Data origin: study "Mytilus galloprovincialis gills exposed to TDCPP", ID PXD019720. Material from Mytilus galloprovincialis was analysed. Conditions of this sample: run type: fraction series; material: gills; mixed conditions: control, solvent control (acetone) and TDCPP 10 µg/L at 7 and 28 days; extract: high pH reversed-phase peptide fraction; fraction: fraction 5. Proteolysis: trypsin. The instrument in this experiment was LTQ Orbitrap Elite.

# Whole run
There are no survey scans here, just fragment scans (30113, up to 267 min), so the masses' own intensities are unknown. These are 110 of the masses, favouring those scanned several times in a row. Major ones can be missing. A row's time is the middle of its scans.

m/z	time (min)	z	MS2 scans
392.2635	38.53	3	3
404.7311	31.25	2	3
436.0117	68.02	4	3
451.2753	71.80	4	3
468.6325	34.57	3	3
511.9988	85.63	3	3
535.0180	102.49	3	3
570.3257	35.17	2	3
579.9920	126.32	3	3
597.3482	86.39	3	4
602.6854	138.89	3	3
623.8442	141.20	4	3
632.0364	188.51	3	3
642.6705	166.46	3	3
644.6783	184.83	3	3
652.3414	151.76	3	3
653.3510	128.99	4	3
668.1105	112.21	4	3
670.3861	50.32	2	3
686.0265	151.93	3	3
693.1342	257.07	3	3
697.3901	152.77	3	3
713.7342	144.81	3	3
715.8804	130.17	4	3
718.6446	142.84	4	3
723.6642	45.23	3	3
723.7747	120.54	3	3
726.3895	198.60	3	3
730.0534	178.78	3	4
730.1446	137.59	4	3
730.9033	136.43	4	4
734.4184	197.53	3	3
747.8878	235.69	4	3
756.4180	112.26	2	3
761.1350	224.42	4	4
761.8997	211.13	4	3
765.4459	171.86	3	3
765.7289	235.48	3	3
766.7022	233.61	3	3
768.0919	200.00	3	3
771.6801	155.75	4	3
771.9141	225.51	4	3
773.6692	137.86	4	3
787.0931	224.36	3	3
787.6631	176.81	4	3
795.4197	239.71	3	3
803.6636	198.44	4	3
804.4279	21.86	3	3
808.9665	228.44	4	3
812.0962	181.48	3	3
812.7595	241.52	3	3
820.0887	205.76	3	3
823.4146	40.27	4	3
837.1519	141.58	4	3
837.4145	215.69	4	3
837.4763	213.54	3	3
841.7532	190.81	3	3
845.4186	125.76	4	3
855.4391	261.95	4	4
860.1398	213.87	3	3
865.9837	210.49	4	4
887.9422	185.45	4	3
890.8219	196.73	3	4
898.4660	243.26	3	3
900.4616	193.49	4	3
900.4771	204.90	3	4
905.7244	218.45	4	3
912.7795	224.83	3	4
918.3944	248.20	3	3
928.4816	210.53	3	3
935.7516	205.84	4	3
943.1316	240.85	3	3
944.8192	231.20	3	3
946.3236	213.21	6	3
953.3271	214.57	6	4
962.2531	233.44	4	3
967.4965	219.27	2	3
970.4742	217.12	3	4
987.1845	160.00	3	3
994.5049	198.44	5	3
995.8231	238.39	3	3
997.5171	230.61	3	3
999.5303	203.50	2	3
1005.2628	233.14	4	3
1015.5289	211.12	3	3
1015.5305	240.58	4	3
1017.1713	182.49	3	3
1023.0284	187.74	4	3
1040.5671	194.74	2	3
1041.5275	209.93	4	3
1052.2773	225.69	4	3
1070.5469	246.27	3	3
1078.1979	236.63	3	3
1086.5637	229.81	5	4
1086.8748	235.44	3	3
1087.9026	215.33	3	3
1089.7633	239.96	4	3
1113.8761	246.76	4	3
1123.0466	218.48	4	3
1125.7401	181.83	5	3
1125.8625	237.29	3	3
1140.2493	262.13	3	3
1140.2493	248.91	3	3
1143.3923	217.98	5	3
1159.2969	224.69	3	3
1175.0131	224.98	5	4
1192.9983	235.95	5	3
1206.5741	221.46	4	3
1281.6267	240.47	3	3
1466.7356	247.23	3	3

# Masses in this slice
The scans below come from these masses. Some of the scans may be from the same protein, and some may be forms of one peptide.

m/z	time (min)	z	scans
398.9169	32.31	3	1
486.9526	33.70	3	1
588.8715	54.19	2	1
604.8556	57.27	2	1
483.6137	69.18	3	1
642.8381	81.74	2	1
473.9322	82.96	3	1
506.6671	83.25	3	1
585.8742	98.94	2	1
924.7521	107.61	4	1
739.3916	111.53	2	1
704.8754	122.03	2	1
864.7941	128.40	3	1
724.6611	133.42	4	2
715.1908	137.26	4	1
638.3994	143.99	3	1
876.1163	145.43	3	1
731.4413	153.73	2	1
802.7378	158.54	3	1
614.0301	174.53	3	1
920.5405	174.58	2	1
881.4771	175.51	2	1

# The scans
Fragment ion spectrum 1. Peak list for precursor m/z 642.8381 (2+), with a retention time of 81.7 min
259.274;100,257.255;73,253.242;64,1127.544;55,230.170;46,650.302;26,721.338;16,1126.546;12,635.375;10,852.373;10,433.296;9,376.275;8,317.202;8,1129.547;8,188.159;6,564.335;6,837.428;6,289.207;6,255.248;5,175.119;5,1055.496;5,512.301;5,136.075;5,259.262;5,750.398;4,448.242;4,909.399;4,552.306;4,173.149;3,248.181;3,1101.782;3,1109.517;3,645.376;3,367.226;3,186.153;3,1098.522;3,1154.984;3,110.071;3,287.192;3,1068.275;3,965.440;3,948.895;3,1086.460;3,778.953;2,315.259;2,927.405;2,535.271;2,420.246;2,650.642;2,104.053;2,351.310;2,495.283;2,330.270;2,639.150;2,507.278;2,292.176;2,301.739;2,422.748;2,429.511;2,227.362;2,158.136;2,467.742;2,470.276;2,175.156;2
First choice: [TMT6plex]-SMSDAMGK[TMT6plex] - secure
Source protein: ATP-citrate synthase (MGAL_10B008351, A0A8B6DV70)
What each peak is: 376.275 y1; 433.296 y2; 564.335 y3; 635.375 y4; 750.398 y5; 837.428 y6; 317.202 b1; 448.242 b2; 535.271 b3; 650.302 b4; 721.338 b5; 852.373 b6; 909.399 b7; 289.207 a1; 420.246 a2; 507.278 a3; 104.053 imm(M); 230.170 tag ion

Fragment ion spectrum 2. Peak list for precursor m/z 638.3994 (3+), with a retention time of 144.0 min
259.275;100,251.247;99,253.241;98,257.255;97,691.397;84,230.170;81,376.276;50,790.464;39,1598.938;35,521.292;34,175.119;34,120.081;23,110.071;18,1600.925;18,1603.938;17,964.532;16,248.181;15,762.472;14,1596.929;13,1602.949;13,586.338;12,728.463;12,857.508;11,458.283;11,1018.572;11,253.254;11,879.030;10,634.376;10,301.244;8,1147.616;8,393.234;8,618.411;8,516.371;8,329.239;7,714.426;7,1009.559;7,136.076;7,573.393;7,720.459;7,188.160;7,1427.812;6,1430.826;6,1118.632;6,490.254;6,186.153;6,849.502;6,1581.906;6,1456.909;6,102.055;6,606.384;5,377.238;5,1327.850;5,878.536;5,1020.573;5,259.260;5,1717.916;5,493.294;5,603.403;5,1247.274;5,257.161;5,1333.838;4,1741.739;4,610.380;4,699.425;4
First choice: [TMT6plex]-VEQIK[TMT6plex]EEIIVVR - probable
Source protein: DUF4590 domain-containing protein (MGAL_10B080377, A0A8B6GM98)
What each peak is: 175.119 y1; 728.463 y6; 857.508 y7; 1327.850 y9; 329.239 b1; 458.283 b2; 586.338 b3; 699.425 b4; 714.426 b8++; 257.161 y2-NH3; 301.244 a1; 102.055 imm(E); 230.170 tag ion

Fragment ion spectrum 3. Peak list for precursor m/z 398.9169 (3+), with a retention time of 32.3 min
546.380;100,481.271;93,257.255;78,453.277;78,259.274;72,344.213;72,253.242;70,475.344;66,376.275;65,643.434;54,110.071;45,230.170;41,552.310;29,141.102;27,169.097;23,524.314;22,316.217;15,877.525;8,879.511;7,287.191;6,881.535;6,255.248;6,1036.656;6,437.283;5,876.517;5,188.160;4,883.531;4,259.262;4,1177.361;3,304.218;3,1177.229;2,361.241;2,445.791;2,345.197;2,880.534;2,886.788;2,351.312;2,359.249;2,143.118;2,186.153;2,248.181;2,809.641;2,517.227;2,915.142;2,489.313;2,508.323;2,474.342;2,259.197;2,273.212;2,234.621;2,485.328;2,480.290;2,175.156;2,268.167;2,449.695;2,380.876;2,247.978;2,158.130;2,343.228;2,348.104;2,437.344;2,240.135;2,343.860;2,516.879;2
First choice: [TMT6plex]-GGHAPAVK[TMT6plex] - secure
Source protein: Death-associated protein 1 (MGAL_10B084403, A0A8B6H151)
What each peak is: 376.275 y1; 475.344 y2; 546.380 y3; 643.434 y4; 287.191 b1; 344.213 b2; 481.271 b3; 552.310 b4; 359.249 y1-NH3; 259.197 a1; 316.217 a2; 453.277 a3; 524.314 a4; 141.102 int AP-CO; 169.097 int AP; 240.135 int APA; 268.167 int PAV; 110.071 imm(H); 230.170 tag ion

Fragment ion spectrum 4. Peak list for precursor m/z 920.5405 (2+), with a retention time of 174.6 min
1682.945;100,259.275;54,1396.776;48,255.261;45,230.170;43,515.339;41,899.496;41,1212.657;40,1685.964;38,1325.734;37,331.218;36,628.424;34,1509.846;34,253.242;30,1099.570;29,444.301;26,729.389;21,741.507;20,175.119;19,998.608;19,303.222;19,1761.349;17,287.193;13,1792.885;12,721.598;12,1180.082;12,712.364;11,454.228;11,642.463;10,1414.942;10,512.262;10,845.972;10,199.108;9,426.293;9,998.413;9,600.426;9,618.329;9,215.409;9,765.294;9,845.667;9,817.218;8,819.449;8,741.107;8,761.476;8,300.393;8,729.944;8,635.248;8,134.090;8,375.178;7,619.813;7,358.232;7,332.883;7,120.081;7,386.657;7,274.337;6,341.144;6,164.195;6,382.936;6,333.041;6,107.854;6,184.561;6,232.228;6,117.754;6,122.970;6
First choice: [TMT6plex]-TIAIIAEGIPENLTR - secure
Source protein: ATP-citrate synthase (MGAL_10B008351, A0A8B6DV70)
What each peak is: 175.119 y1; 729.389 y6; 899.496 y8; 1099.570 y10; 1212.657 y11; 1325.734 y12; 1396.776 y13; 331.218 b1; 444.301 b2; 515.339 b3; 628.424 b4; 741.507 b5; 998.608 b8; 712.364 y6-NH3; 426.293 b2-H2O; 303.222 a1; 600.426 a4; 341.144 int PEN; 454.228 int IPEN; 230.170 tag ion

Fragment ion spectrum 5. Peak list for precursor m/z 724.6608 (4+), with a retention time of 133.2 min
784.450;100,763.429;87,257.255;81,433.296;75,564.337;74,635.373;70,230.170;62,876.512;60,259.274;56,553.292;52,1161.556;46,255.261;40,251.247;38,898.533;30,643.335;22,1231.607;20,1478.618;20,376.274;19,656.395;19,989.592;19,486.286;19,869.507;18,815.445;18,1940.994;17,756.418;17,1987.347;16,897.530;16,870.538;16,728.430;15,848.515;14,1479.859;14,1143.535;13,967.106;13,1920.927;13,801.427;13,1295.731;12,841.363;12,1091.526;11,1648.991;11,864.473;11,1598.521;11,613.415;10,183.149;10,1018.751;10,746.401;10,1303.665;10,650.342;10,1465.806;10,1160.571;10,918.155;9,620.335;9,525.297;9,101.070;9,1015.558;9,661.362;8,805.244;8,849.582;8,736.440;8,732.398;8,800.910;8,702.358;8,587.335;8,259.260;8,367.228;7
First choice: [TMT6plex]-HGEPILILNK[TMT6plex]DDVETQAMGK[TMT6plex] - secure
Source protein: glutamine--fructose-6-phosphate transaminase (isomerizing) (MGAL_10B021185, A0A8B6EZL0)
What each peak is: 376.274 y1; 433.296 y2; 564.337 y3; 635.373 y4; 864.473 y6; 367.228 b1; 553.292 b3; 650.342 b4; 763.429 b5; 876.512 b6; 989.592 b7; 746.401 y5-NH3; 525.297 a3; 848.515 a6; 587.335 int NK[TMT6plex]D; 702.358 int NK[TMT6plex]DD; 101.070 imm(Q); 230.170 tag ion
Probably co-isolated: [TMT6plex]-AANIGAGLIANDQAAINSTR (3+, m/z 724.06): 486.286 b3; 656.395 b5; 661.362 y6; 732.398 y7; 784.450 b7; 897.530 b8

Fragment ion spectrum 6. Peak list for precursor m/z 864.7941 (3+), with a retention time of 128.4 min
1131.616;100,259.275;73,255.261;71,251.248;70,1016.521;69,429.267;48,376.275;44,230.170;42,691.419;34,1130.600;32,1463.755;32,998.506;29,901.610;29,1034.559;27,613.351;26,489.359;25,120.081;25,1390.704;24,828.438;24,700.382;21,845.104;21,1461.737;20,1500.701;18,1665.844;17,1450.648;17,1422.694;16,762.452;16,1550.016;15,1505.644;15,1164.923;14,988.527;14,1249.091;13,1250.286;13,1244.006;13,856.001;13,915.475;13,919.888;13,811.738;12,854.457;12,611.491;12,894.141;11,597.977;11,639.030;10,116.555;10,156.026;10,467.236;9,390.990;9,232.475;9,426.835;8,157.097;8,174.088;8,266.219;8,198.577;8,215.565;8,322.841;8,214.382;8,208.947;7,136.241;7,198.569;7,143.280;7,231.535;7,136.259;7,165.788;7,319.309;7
First choice: [TMT6plex]-AQPSSQSTIFGGAPSANASDLK[TMT6plex] - secure
Source protein: Microtubule-associated protein Jupiter (MGAL_10B036561, A0A8B6CE16)
What each peak is: 376.275 y1; 489.359 y2; 691.419 y4; 762.452 y5; 1034.559 y8; 1131.616 y9; 1463.755 y13; 429.267 b2; 613.351 b4; 700.382 b5; 828.438 b6; 915.475 b7; 1016.521 b8; 1390.704 b12; 1461.737 b13; 998.506 b8-H2O; 988.527 a8; 120.081 imm(F); 230.170 tag ion

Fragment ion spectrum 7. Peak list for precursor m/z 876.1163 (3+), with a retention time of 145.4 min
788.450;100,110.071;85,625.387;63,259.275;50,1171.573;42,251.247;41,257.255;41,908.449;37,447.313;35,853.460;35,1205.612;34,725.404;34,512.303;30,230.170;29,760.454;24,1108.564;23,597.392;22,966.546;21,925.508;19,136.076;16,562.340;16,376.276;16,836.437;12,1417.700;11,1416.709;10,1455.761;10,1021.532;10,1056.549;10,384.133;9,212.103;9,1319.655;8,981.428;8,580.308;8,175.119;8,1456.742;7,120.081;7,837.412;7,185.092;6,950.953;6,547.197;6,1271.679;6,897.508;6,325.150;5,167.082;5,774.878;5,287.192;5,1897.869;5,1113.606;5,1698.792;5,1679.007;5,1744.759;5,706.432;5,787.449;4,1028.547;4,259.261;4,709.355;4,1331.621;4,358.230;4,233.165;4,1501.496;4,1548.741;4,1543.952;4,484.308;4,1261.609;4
First choice: [TMT6plex]-GPQLYHMDPSGTFIQYDAK[TMT6plex] - secure
Source protein: Proteasome subunit alpha type (MGAL_10B062680, A0A8B6FI99)
What each peak is: 376.276 y1; 447.313 y2; 562.340 y3; 725.404 y4; 853.460 y5; 966.546 y6; 1113.606 y7; 1271.679 y9; 1455.761 y11; 287.192 b1; 512.303 b3; 625.387 b4; 788.450 b5; 925.508 b6; 1056.549 b7; 1171.573 b8; 836.437 y5-NH3; 484.308 a3; 597.392 a4; 760.454 a5; 897.508 a6; 167.082 int PS-H2O; 185.092 int PS; 384.133 int HMD; 547.197 int YHMD; 110.071 imm(H); 120.081 imm(F); 136.076 imm(Y); 230.170 tag ion

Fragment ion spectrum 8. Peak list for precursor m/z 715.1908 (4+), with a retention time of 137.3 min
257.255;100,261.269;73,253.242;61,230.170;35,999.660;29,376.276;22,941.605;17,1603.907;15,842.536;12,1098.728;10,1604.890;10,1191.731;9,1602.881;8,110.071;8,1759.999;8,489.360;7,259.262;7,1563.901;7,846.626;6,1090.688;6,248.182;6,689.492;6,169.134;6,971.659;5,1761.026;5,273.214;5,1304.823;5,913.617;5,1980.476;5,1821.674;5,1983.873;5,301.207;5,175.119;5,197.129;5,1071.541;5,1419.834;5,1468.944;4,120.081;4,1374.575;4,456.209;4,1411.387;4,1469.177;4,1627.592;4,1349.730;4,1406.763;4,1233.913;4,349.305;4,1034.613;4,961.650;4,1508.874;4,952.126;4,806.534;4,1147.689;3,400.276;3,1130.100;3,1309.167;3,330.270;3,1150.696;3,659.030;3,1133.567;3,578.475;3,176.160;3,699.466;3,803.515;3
First choice: [TMT6plex]-AVK[TMT6plex]LEVPVGSN[Deamidated]LTEDK[TMT6plex]IK[TMT6plex] - probable
Source protein: ATP-citrate synthase (MGAL_10B008351, A0A8B6DV70)
What each peak is: 376.276 y1; 489.360 y2; 846.626 y3; 961.650 y4; 1090.688 y5; 1191.731 y6; 1304.823 y7; 1419.834 y8; 1563.901 y10; 301.207 b1; 400.276 b2; 999.660 b5; 1098.728 b6; 273.214 a1; 971.659 a5; 456.209 int PVGSN[Deamidated]; 699.466 int VK[TMT6plex]LE; 230.170 tag ion

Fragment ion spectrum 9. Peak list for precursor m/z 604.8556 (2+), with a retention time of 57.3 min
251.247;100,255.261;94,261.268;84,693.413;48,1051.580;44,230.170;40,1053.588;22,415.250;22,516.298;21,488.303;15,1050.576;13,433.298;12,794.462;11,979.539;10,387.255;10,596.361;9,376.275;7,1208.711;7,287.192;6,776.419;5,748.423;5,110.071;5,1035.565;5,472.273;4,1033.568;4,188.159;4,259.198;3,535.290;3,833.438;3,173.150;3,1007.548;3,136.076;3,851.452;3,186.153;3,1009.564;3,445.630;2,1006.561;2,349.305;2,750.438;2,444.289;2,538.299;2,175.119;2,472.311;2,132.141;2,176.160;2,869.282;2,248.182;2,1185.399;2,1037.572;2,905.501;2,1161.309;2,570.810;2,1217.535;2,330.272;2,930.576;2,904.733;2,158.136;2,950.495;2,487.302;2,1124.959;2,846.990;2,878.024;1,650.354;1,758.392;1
First choice: [TMT6plex]-GQTPYGK[TMT6plex] - secure
Source protein: protein-glutamine gamma-glutamyltransferase (MGAL_10B067886, A0A8B6FD26)
What each peak is: 376.275 y1; 433.298 y2; 596.361 y3; 693.413 y4; 794.462 y5; 287.192 b1; 415.250 b2; 516.298 b3; 776.419 b5; 833.438 b6; 905.501 y6-NH3; 259.198 a1; 387.255 a2; 488.303 a3; 748.423 a5; 1208.711 prec; 136.076 imm(Y); 230.170 tag ion

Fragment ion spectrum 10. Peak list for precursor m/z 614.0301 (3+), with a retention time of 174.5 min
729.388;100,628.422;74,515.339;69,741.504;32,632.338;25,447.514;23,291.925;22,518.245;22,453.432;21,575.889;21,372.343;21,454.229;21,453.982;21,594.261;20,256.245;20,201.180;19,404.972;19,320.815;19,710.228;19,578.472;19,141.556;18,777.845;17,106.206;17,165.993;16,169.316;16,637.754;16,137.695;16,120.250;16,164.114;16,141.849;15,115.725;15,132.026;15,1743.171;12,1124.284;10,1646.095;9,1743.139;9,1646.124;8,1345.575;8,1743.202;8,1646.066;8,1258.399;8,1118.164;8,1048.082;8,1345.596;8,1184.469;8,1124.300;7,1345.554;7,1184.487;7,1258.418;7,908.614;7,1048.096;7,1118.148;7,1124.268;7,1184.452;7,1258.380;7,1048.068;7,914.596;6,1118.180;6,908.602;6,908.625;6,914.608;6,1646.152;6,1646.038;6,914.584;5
The same neutral mass as scan 4, at another charge and at about the same time. The peaks in common include scan 4's b3, b4, b5 and y6.
First choice: [TMT6plex]-TIAIIAEGIPENLTR - probable
Source protein: ATP-citrate synthase (MGAL_10B008351, A0A8B6DV70)
What each peak is: 632.338 y5; 729.388 y6; 515.339 b3; 628.422 b4; 741.504 b5; 454.229 int IPEN

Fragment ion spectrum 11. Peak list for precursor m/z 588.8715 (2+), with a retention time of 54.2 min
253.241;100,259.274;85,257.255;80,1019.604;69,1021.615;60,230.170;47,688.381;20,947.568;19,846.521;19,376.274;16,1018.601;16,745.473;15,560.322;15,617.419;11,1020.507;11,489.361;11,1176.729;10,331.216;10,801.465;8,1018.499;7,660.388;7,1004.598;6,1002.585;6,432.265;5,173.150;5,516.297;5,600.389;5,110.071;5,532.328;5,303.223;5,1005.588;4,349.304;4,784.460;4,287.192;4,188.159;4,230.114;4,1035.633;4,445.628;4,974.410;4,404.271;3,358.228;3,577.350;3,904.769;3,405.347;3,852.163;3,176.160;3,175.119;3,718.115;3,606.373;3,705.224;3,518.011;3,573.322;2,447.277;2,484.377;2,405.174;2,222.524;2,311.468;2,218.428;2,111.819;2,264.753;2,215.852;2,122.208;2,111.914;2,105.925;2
First choice: unassigned

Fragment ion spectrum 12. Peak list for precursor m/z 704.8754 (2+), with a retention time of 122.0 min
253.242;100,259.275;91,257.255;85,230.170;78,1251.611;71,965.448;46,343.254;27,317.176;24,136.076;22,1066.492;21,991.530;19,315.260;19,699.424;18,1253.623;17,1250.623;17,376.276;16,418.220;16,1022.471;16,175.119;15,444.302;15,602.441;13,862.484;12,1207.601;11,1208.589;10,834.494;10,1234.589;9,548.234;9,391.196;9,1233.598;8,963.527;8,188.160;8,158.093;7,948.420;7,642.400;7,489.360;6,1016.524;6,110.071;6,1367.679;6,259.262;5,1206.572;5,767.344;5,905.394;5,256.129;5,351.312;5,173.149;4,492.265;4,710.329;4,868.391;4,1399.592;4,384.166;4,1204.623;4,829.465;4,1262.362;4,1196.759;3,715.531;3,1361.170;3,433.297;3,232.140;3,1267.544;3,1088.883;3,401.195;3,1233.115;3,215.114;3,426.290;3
First choice: [TMT6plex]-LTPTGYEWGR - secure
Source protein: Pre-mRNA-processing-splicing factor 8 (MGAL_10B064751, A0A8B6ECQ3)
What each peak is: 175.119 y1; 232.140 y2; 418.220 y3; 710.329 y5; 767.344 y6; 868.391 y7; 965.448 y8; 1066.492 y9; 343.254 b1; 444.302 b2; 642.400 b4; 699.424 b5; 862.484 b6; 991.530 b7; 158.093 y1-NH3; 215.114 y2-NH3; 401.195 y3-NH3; 948.420 y8-NH3; 426.290 b2-H2O; 315.260 a1; 834.494 a6; 256.129 int PTG; 548.234 int PTGYE; 136.076 imm(Y); 230.170 tag ion

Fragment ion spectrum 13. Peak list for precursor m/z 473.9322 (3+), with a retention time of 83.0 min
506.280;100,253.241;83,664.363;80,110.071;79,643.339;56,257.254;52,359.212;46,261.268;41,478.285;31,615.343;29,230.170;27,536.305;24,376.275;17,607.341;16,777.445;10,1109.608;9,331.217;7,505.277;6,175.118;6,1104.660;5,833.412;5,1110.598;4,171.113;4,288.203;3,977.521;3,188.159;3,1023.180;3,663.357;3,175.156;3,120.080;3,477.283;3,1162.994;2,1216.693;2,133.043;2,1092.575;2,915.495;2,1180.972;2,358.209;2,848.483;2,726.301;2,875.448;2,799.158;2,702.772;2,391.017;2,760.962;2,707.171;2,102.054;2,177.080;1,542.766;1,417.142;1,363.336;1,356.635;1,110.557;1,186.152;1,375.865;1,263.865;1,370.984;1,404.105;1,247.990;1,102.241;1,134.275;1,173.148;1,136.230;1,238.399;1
First choice: [TMT6plex]-EFHIGAC[Carbamidomethyl]K[TMT6plex] - secure
Source protein: ATP-citrate synthase (MGAL_10B008351, A0A8B6DV70)
What each peak is: 376.275 y1; 536.305 y2; 607.341 y3; 664.363 y4; 777.445 y5; 359.212 b1; 506.280 b2; 643.339 b3; 331.217 a1; 478.285 a2; 615.343 a3; 171.113 int IG; 102.054 imm(E); 110.071 imm(H); 120.080 imm(F); 133.043 imm(C(cam)); 230.170 tag ion

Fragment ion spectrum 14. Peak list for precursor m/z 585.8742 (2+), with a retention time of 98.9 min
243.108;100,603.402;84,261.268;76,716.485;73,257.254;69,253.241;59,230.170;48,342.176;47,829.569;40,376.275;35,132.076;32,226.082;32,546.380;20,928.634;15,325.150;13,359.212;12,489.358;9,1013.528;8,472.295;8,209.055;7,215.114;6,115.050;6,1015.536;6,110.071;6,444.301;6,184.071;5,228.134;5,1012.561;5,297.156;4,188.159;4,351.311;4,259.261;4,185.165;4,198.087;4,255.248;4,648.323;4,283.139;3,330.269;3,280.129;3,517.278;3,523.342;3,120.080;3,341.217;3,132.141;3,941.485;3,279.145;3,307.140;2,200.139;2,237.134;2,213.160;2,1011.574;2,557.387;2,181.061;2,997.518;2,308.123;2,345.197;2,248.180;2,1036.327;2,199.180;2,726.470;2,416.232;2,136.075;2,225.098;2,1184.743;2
First choice: NQVILGGIK[TMT6plex] - secure
Source protein: glutamine--fructose-6-phosphate transaminase (isomerizing) (MGAL_10B021185, A0A8B6EZL0)
What each peak is: 376.275 y1; 489.358 y2; 546.380 y3; 603.402 y4; 716.485 y5; 829.569 y6; 928.634 y7; 243.108 b2; 342.176 b3; 225.098 b2-H2O; 226.082 b2-NH3; 325.150 b3-NH3; 215.114 a2; 115.050 int GG; 185.165 int VI-CO; 200.139 int QV-CO; 213.160 int VI; 228.134 int QV; 341.217 int QVI; 230.170 tag ion

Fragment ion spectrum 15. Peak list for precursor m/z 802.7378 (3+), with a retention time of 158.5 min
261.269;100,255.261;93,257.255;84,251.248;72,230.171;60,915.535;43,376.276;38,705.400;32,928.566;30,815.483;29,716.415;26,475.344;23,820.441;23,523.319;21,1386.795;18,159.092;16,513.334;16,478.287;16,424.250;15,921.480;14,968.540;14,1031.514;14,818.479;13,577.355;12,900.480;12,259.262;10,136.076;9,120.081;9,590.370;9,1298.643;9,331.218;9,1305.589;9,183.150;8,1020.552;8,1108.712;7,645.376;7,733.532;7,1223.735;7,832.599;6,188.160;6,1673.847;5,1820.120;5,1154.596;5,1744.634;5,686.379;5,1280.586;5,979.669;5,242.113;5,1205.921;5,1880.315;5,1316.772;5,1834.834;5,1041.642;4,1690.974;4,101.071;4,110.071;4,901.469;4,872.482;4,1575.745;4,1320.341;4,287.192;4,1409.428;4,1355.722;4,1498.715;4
First choice: [TMT6plex]-GHVYDVMC[Carbamidomethyl]NWPIDDVK[TMT6plex] - secure
Source protein: Malic enzyme (MGAL_10B065400, A0A8B6DXM7)
What each peak is: 376.276 y1; 475.344 y2; 590.370 y3; 705.400 y4; 818.479 y5; 915.535 y6; 287.192 b1; 424.250 b2; 523.319 b3; 686.379 b4; 900.480 b6; 1031.514 b7; 1305.589 b9; 872.482 a6; 110.071 imm(H); 136.076 imm(Y); 159.092 imm(W); 230.171 tag ion
Probably co-isolated: [TMT6plex]-TFVQDTVYDEFVK[TMT6plex]K[TMT6plex] (3+, m/z 802.79): 478.287 b2; 577.355 b3; 733.532 y2; 820.441 b5; 832.599 y3; 979.669 y4; 1020.552 b7; 1108.712 y5; 1223.735 y6; 1298.643 b9; 1386.795 y7

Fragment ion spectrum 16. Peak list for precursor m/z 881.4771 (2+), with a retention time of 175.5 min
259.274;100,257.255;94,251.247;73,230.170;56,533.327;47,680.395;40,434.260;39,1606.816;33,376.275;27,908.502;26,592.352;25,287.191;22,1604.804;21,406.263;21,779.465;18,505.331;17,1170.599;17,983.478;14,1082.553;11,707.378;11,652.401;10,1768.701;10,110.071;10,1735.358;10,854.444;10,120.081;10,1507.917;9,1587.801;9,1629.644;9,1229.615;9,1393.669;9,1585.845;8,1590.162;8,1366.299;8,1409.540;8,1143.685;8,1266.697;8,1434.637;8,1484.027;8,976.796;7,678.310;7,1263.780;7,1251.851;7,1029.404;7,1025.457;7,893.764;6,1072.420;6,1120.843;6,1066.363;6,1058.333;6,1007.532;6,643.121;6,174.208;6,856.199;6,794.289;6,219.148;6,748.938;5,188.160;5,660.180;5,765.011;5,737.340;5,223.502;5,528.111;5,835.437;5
First choice: not identified

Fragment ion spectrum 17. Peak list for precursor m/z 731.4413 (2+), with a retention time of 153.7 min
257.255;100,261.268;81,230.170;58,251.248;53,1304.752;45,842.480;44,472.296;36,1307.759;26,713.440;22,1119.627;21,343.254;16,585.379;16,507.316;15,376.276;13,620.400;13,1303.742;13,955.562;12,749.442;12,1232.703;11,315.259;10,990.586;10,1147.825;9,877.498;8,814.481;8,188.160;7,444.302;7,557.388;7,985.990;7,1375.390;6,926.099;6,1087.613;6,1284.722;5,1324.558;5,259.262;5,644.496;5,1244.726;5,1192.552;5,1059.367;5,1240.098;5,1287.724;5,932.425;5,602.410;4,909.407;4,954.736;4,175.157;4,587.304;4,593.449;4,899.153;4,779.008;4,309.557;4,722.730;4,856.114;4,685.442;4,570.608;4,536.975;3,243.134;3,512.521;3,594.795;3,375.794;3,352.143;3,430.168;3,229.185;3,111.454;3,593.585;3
First choice: [TMT6plex]-LELQEIMK[TMT6plex] - secure
Source protein: glutamine--fructose-6-phosphate transaminase (isomerizing) (MGAL_10B021185, A0A8B6EZL0)
What each peak is: 376.276 y1; 507.316 y2; 620.400 y3; 749.442 y4; 877.498 y5; 990.586 y6; 1119.627 y7; 343.254 b1; 472.296 b2; 585.379 b3; 713.440 b4; 842.480 b5; 955.562 b6; 315.259 a1; 444.302 a2; 557.388 a3; 685.442 a4; 814.481 a5; 230.170 tag ion

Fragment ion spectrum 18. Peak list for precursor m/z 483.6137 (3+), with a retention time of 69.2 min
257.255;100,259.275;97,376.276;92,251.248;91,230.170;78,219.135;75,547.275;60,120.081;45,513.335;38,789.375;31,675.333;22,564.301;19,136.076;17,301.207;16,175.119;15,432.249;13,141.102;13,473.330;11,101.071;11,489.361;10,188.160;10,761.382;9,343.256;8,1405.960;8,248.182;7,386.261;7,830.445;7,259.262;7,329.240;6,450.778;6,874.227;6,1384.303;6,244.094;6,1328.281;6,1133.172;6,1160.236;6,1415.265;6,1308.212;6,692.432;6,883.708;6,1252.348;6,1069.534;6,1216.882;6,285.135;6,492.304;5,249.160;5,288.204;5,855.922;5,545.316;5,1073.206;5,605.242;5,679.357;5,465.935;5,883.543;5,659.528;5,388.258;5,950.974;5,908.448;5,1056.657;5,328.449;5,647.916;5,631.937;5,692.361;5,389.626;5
First choice: not identified

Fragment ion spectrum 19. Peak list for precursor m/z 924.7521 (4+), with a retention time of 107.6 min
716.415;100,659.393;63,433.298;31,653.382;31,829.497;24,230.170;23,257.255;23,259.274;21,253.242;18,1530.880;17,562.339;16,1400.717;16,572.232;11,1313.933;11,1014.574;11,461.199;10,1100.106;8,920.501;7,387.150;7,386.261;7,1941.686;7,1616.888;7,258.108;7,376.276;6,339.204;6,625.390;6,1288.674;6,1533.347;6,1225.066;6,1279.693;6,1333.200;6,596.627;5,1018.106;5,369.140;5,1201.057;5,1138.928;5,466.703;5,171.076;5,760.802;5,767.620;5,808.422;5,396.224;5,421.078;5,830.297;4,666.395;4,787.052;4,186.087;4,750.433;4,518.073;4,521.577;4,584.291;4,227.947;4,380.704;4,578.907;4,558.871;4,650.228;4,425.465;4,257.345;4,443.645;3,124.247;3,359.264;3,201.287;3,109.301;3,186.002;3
First choice: [TMT6plex]-VGP[Oxidation]PGPP[Oxidation]GPVGK[TMT6plex]P[Oxidation]GTAGPP[Oxidation]GVP[Oxidation]GSEGQLGPEGK[TMT6plex] - outside chance; or [TMT6plex]-VGPP[Oxidation]GPP[Oxidation]GPVGK[TMT6plex]P[Oxidation]GTAGP[Oxidation]PGVP[Oxidation]GSEGQLGPEGK[TMT6plex] - outside chance
Source protein: Collagen, type V/XI/XXIV/XXVII, alpha (MGAL_10B040765, A0A8B6G747), if the peptide is right
What each peak is, taking the likeliest candidate: 376.276 y1; 433.298 y2; 562.339 y3; 659.393 y4; 716.415 y5; 829.497 y6; 1014.574 y8; 1400.717 y12; 386.261 b2; 653.382 b5; 750.433 b6; 920.501 b8; 1530.880 b12; 1333.200 b25-NH3++; 625.390 a5; 171.076 int GP[Oxidation]; 186.087 int GQ; 258.108 int P[Oxidation]GS; 387.150 int P[Oxidation]GSE; 396.224 int QLGP; 572.232 int P[Oxidation]GSEGQ; 230.170 tag ion

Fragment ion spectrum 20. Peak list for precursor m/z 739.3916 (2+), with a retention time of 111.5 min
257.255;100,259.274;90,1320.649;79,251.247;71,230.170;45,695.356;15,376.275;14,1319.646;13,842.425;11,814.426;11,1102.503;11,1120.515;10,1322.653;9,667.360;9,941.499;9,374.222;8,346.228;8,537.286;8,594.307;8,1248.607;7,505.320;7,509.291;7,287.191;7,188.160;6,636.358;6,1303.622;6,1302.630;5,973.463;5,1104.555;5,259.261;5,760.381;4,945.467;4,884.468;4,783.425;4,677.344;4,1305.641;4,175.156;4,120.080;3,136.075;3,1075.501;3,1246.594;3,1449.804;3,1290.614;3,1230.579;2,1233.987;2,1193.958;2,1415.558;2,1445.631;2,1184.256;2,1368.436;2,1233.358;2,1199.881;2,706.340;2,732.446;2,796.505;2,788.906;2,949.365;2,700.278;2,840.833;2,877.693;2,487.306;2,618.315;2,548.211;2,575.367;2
First choice: [TMT6plex]-GSYGTFMEK[TMT6plex] - secure
Source protein: glutamine--fructose-6-phosphate transaminase (isomerizing) (MGAL_10B021185, A0A8B6EZL0)
What each peak is: 376.275 y1; 505.320 y2; 636.358 y3; 783.425 y4; 884.468 y5; 941.499 y6; 1104.555 y7; 287.191 b1; 374.222 b2; 537.286 b3; 594.307 b4; 695.356 b5; 842.425 b6; 973.463 b7; 1102.503 b8; 487.306 y2-H2O; 677.344 b5-H2O; 346.228 a2; 509.291 a3; 667.360 a5; 814.426 a6; 945.467 a7; 120.080 imm(F); 136.075 imm(Y); 230.170 tag ion

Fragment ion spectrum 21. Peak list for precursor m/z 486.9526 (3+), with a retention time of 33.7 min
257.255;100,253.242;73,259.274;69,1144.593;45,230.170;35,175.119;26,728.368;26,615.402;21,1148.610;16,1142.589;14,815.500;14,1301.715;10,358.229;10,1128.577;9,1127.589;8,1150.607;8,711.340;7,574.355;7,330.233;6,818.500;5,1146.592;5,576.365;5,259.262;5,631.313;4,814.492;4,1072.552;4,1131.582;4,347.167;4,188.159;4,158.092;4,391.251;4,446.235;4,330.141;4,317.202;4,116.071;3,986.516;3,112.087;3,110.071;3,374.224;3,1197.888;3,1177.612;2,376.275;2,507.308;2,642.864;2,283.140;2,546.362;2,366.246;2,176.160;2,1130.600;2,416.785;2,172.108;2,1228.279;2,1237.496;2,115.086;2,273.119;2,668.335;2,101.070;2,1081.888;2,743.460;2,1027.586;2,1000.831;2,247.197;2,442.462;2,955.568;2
First choice: [TMT6plex]-SGK[TMT6plex]PGQVGDR - probable
Source protein: Collagen, type V/XI/XXIV/XXVII, alpha (MGAL_10B040765, A0A8B6G747)
What each peak is: 175.119 y1; 347.167 y3; 446.235 y4; 631.313 y6; 728.368 y7; 317.202 b1; 374.224 b2; 366.246 b3++; 507.308 b6++; 642.864 b9++; 158.092 y1-NH3; 273.119 y2-NH3; 330.141 y3-NH3; 711.340 y7-NH3; 101.070 imm(Q); 112.087 imm(R-NH3); 230.170 tag ion

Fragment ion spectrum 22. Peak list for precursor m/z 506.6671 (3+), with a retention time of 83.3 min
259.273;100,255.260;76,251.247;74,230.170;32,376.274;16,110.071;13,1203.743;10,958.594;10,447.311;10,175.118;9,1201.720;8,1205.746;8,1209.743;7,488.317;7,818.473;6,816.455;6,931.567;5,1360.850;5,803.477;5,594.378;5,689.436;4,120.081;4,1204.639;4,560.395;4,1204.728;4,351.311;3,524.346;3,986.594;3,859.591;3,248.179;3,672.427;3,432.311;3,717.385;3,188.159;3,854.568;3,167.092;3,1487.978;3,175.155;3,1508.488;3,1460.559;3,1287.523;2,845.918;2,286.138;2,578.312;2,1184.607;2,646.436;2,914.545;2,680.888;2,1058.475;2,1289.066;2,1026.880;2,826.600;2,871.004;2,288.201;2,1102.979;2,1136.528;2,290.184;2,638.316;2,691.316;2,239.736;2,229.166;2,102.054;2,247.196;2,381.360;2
First choice: [TMT6plex]-K[TMT6plex]LEEIAK[TMT6plex] - favoured; or [TMT6plex]-LK[TMT6plex]EEIAK[TMT6plex] - outside chance; or [TMT6plex]-K[TMT6plex]IEEIAK[TMT6plex] - outside chance
Source protein: DUF4590 domain-containing protein (MGAL_10B080377, A0A8B6GM98), if the peptide is right
What each peak is, taking the likeliest candidate: 376.274 y1; 447.311 y2; 560.395 y3; 689.436 y4; 818.473 y5; 931.567 y6; 958.594 b4; 102.054 imm(E); 230.170 tag ion

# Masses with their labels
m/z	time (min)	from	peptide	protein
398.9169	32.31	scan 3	[TMT6plex]-GGHAPAVK[TMT6plex]	Death-associated protein 1 (A0A8B6H151)
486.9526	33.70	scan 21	[TMT6plex]-SGK[TMT6plex]PGQVGDR	Collagen, type V/XI/XXIV/XXVII, alpha (A0A8B6G747)
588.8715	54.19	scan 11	unlabelled	-
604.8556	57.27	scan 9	[TMT6plex]-GQTPYGK[TMT6plex]	protein-glutamine gamma-glutamyltransferase (A0A8B6FD26)
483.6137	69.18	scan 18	unlabelled	-
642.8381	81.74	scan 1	[TMT6plex]-SMSDAMGK[TMT6plex]	ATP-citrate synthase (A0A8B6DV70)
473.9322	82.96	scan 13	[TMT6plex]-EFHIGAC[Carbamidomethyl]K[TMT6plex]	ATP-citrate synthase (A0A8B6DV70)
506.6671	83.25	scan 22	[TMT6plex]-K[TMT6plex]LEEIAK[TMT6plex] (uncertain)	DUF4590 domain-containing protein (A0A8B6GM98), if the peptide is right
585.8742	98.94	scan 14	NQVILGGIK[TMT6plex]	glutamine--fructose-6-phosphate transaminase (isomerizing) (A0A8B6EZL0)
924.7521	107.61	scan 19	[TMT6plex]-VGP[Oxidation]PGPP[Oxidation]GPVGK[TMT6plex]P[Oxidation]GTAGPP[Oxidation]GVP[Oxidation]GSEGQLGPEGK[TMT6plex] (only a guess)	Collagen, type V/XI/XXIV/XXVII, alpha (A0A8B6G747), if the peptide is right
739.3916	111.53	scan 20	[TMT6plex]-GSYGTFMEK[TMT6plex]	glutamine--fructose-6-phosphate transaminase (isomerizing) (A0A8B6EZL0)
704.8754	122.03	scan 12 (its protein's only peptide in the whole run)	[TMT6plex]-LTPTGYEWGR	Pre-mRNA-processing-splicing factor 8 (A0A8B6ECQ3) (rests on one peptide)
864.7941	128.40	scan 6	[TMT6plex]-AQPSSQSTIFGGAPSANASDLK[TMT6plex]	Microtubule-associated protein Jupiter (A0A8B6CE16)
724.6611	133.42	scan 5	[TMT6plex]-HGEPILILNK[TMT6plex]DDVETQAMGK[TMT6plex]	glutamine--fructose-6-phosphate transaminase (isomerizing) (A0A8B6EZL0)
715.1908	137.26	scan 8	[TMT6plex]-AVK[TMT6plex]LEVPVGSN[Deamidated]LTEDK[TMT6plex]IK[TMT6plex]	ATP-citrate synthase (A0A8B6DV70)
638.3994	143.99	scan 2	[TMT6plex]-VEQIK[TMT6plex]EEIIVVR	DUF4590 domain-containing protein (A0A8B6GM98)
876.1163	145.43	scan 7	[TMT6plex]-GPQLYHMDPSGTFIQYDAK[TMT6plex]	Proteasome subunit alpha type (A0A8B6FI99)
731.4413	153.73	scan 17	[TMT6plex]-LELQEIMK[TMT6plex]	glutamine--fructose-6-phosphate transaminase (isomerizing) (A0A8B6EZL0)
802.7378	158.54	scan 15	[TMT6plex]-GHVYDVMC[Carbamidomethyl]NWPIDDVK[TMT6plex]	Malic enzyme (A0A8B6DXM7)
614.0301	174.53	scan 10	[TMT6plex]-TIAIIAEGIPENLTR	ATP-citrate synthase (A0A8B6DV70)
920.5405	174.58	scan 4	[TMT6plex]-TIAIIAEGIPENLTR	ATP-citrate synthase (A0A8B6DV70)
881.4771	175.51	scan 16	unlabelled	-

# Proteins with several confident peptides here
- Scans 1, 4, 8, 10 and 13: 4 peptides of ATP-citrate synthase (MGAL_10B008351, A0A8B6DV70). These scans cover residues 88-95, 145-162, 541-548 and 579-593 of its 1095 residues.
- Scans 5, 14, 17 and 20: 4 peptides of glutamine--fructose-6-phosphate transaminase (isomerizing) (MGAL_10B021185, A0A8B6EZL0). These scans cover residues 160-176, 198-206 and 462-481 of its 530 residues.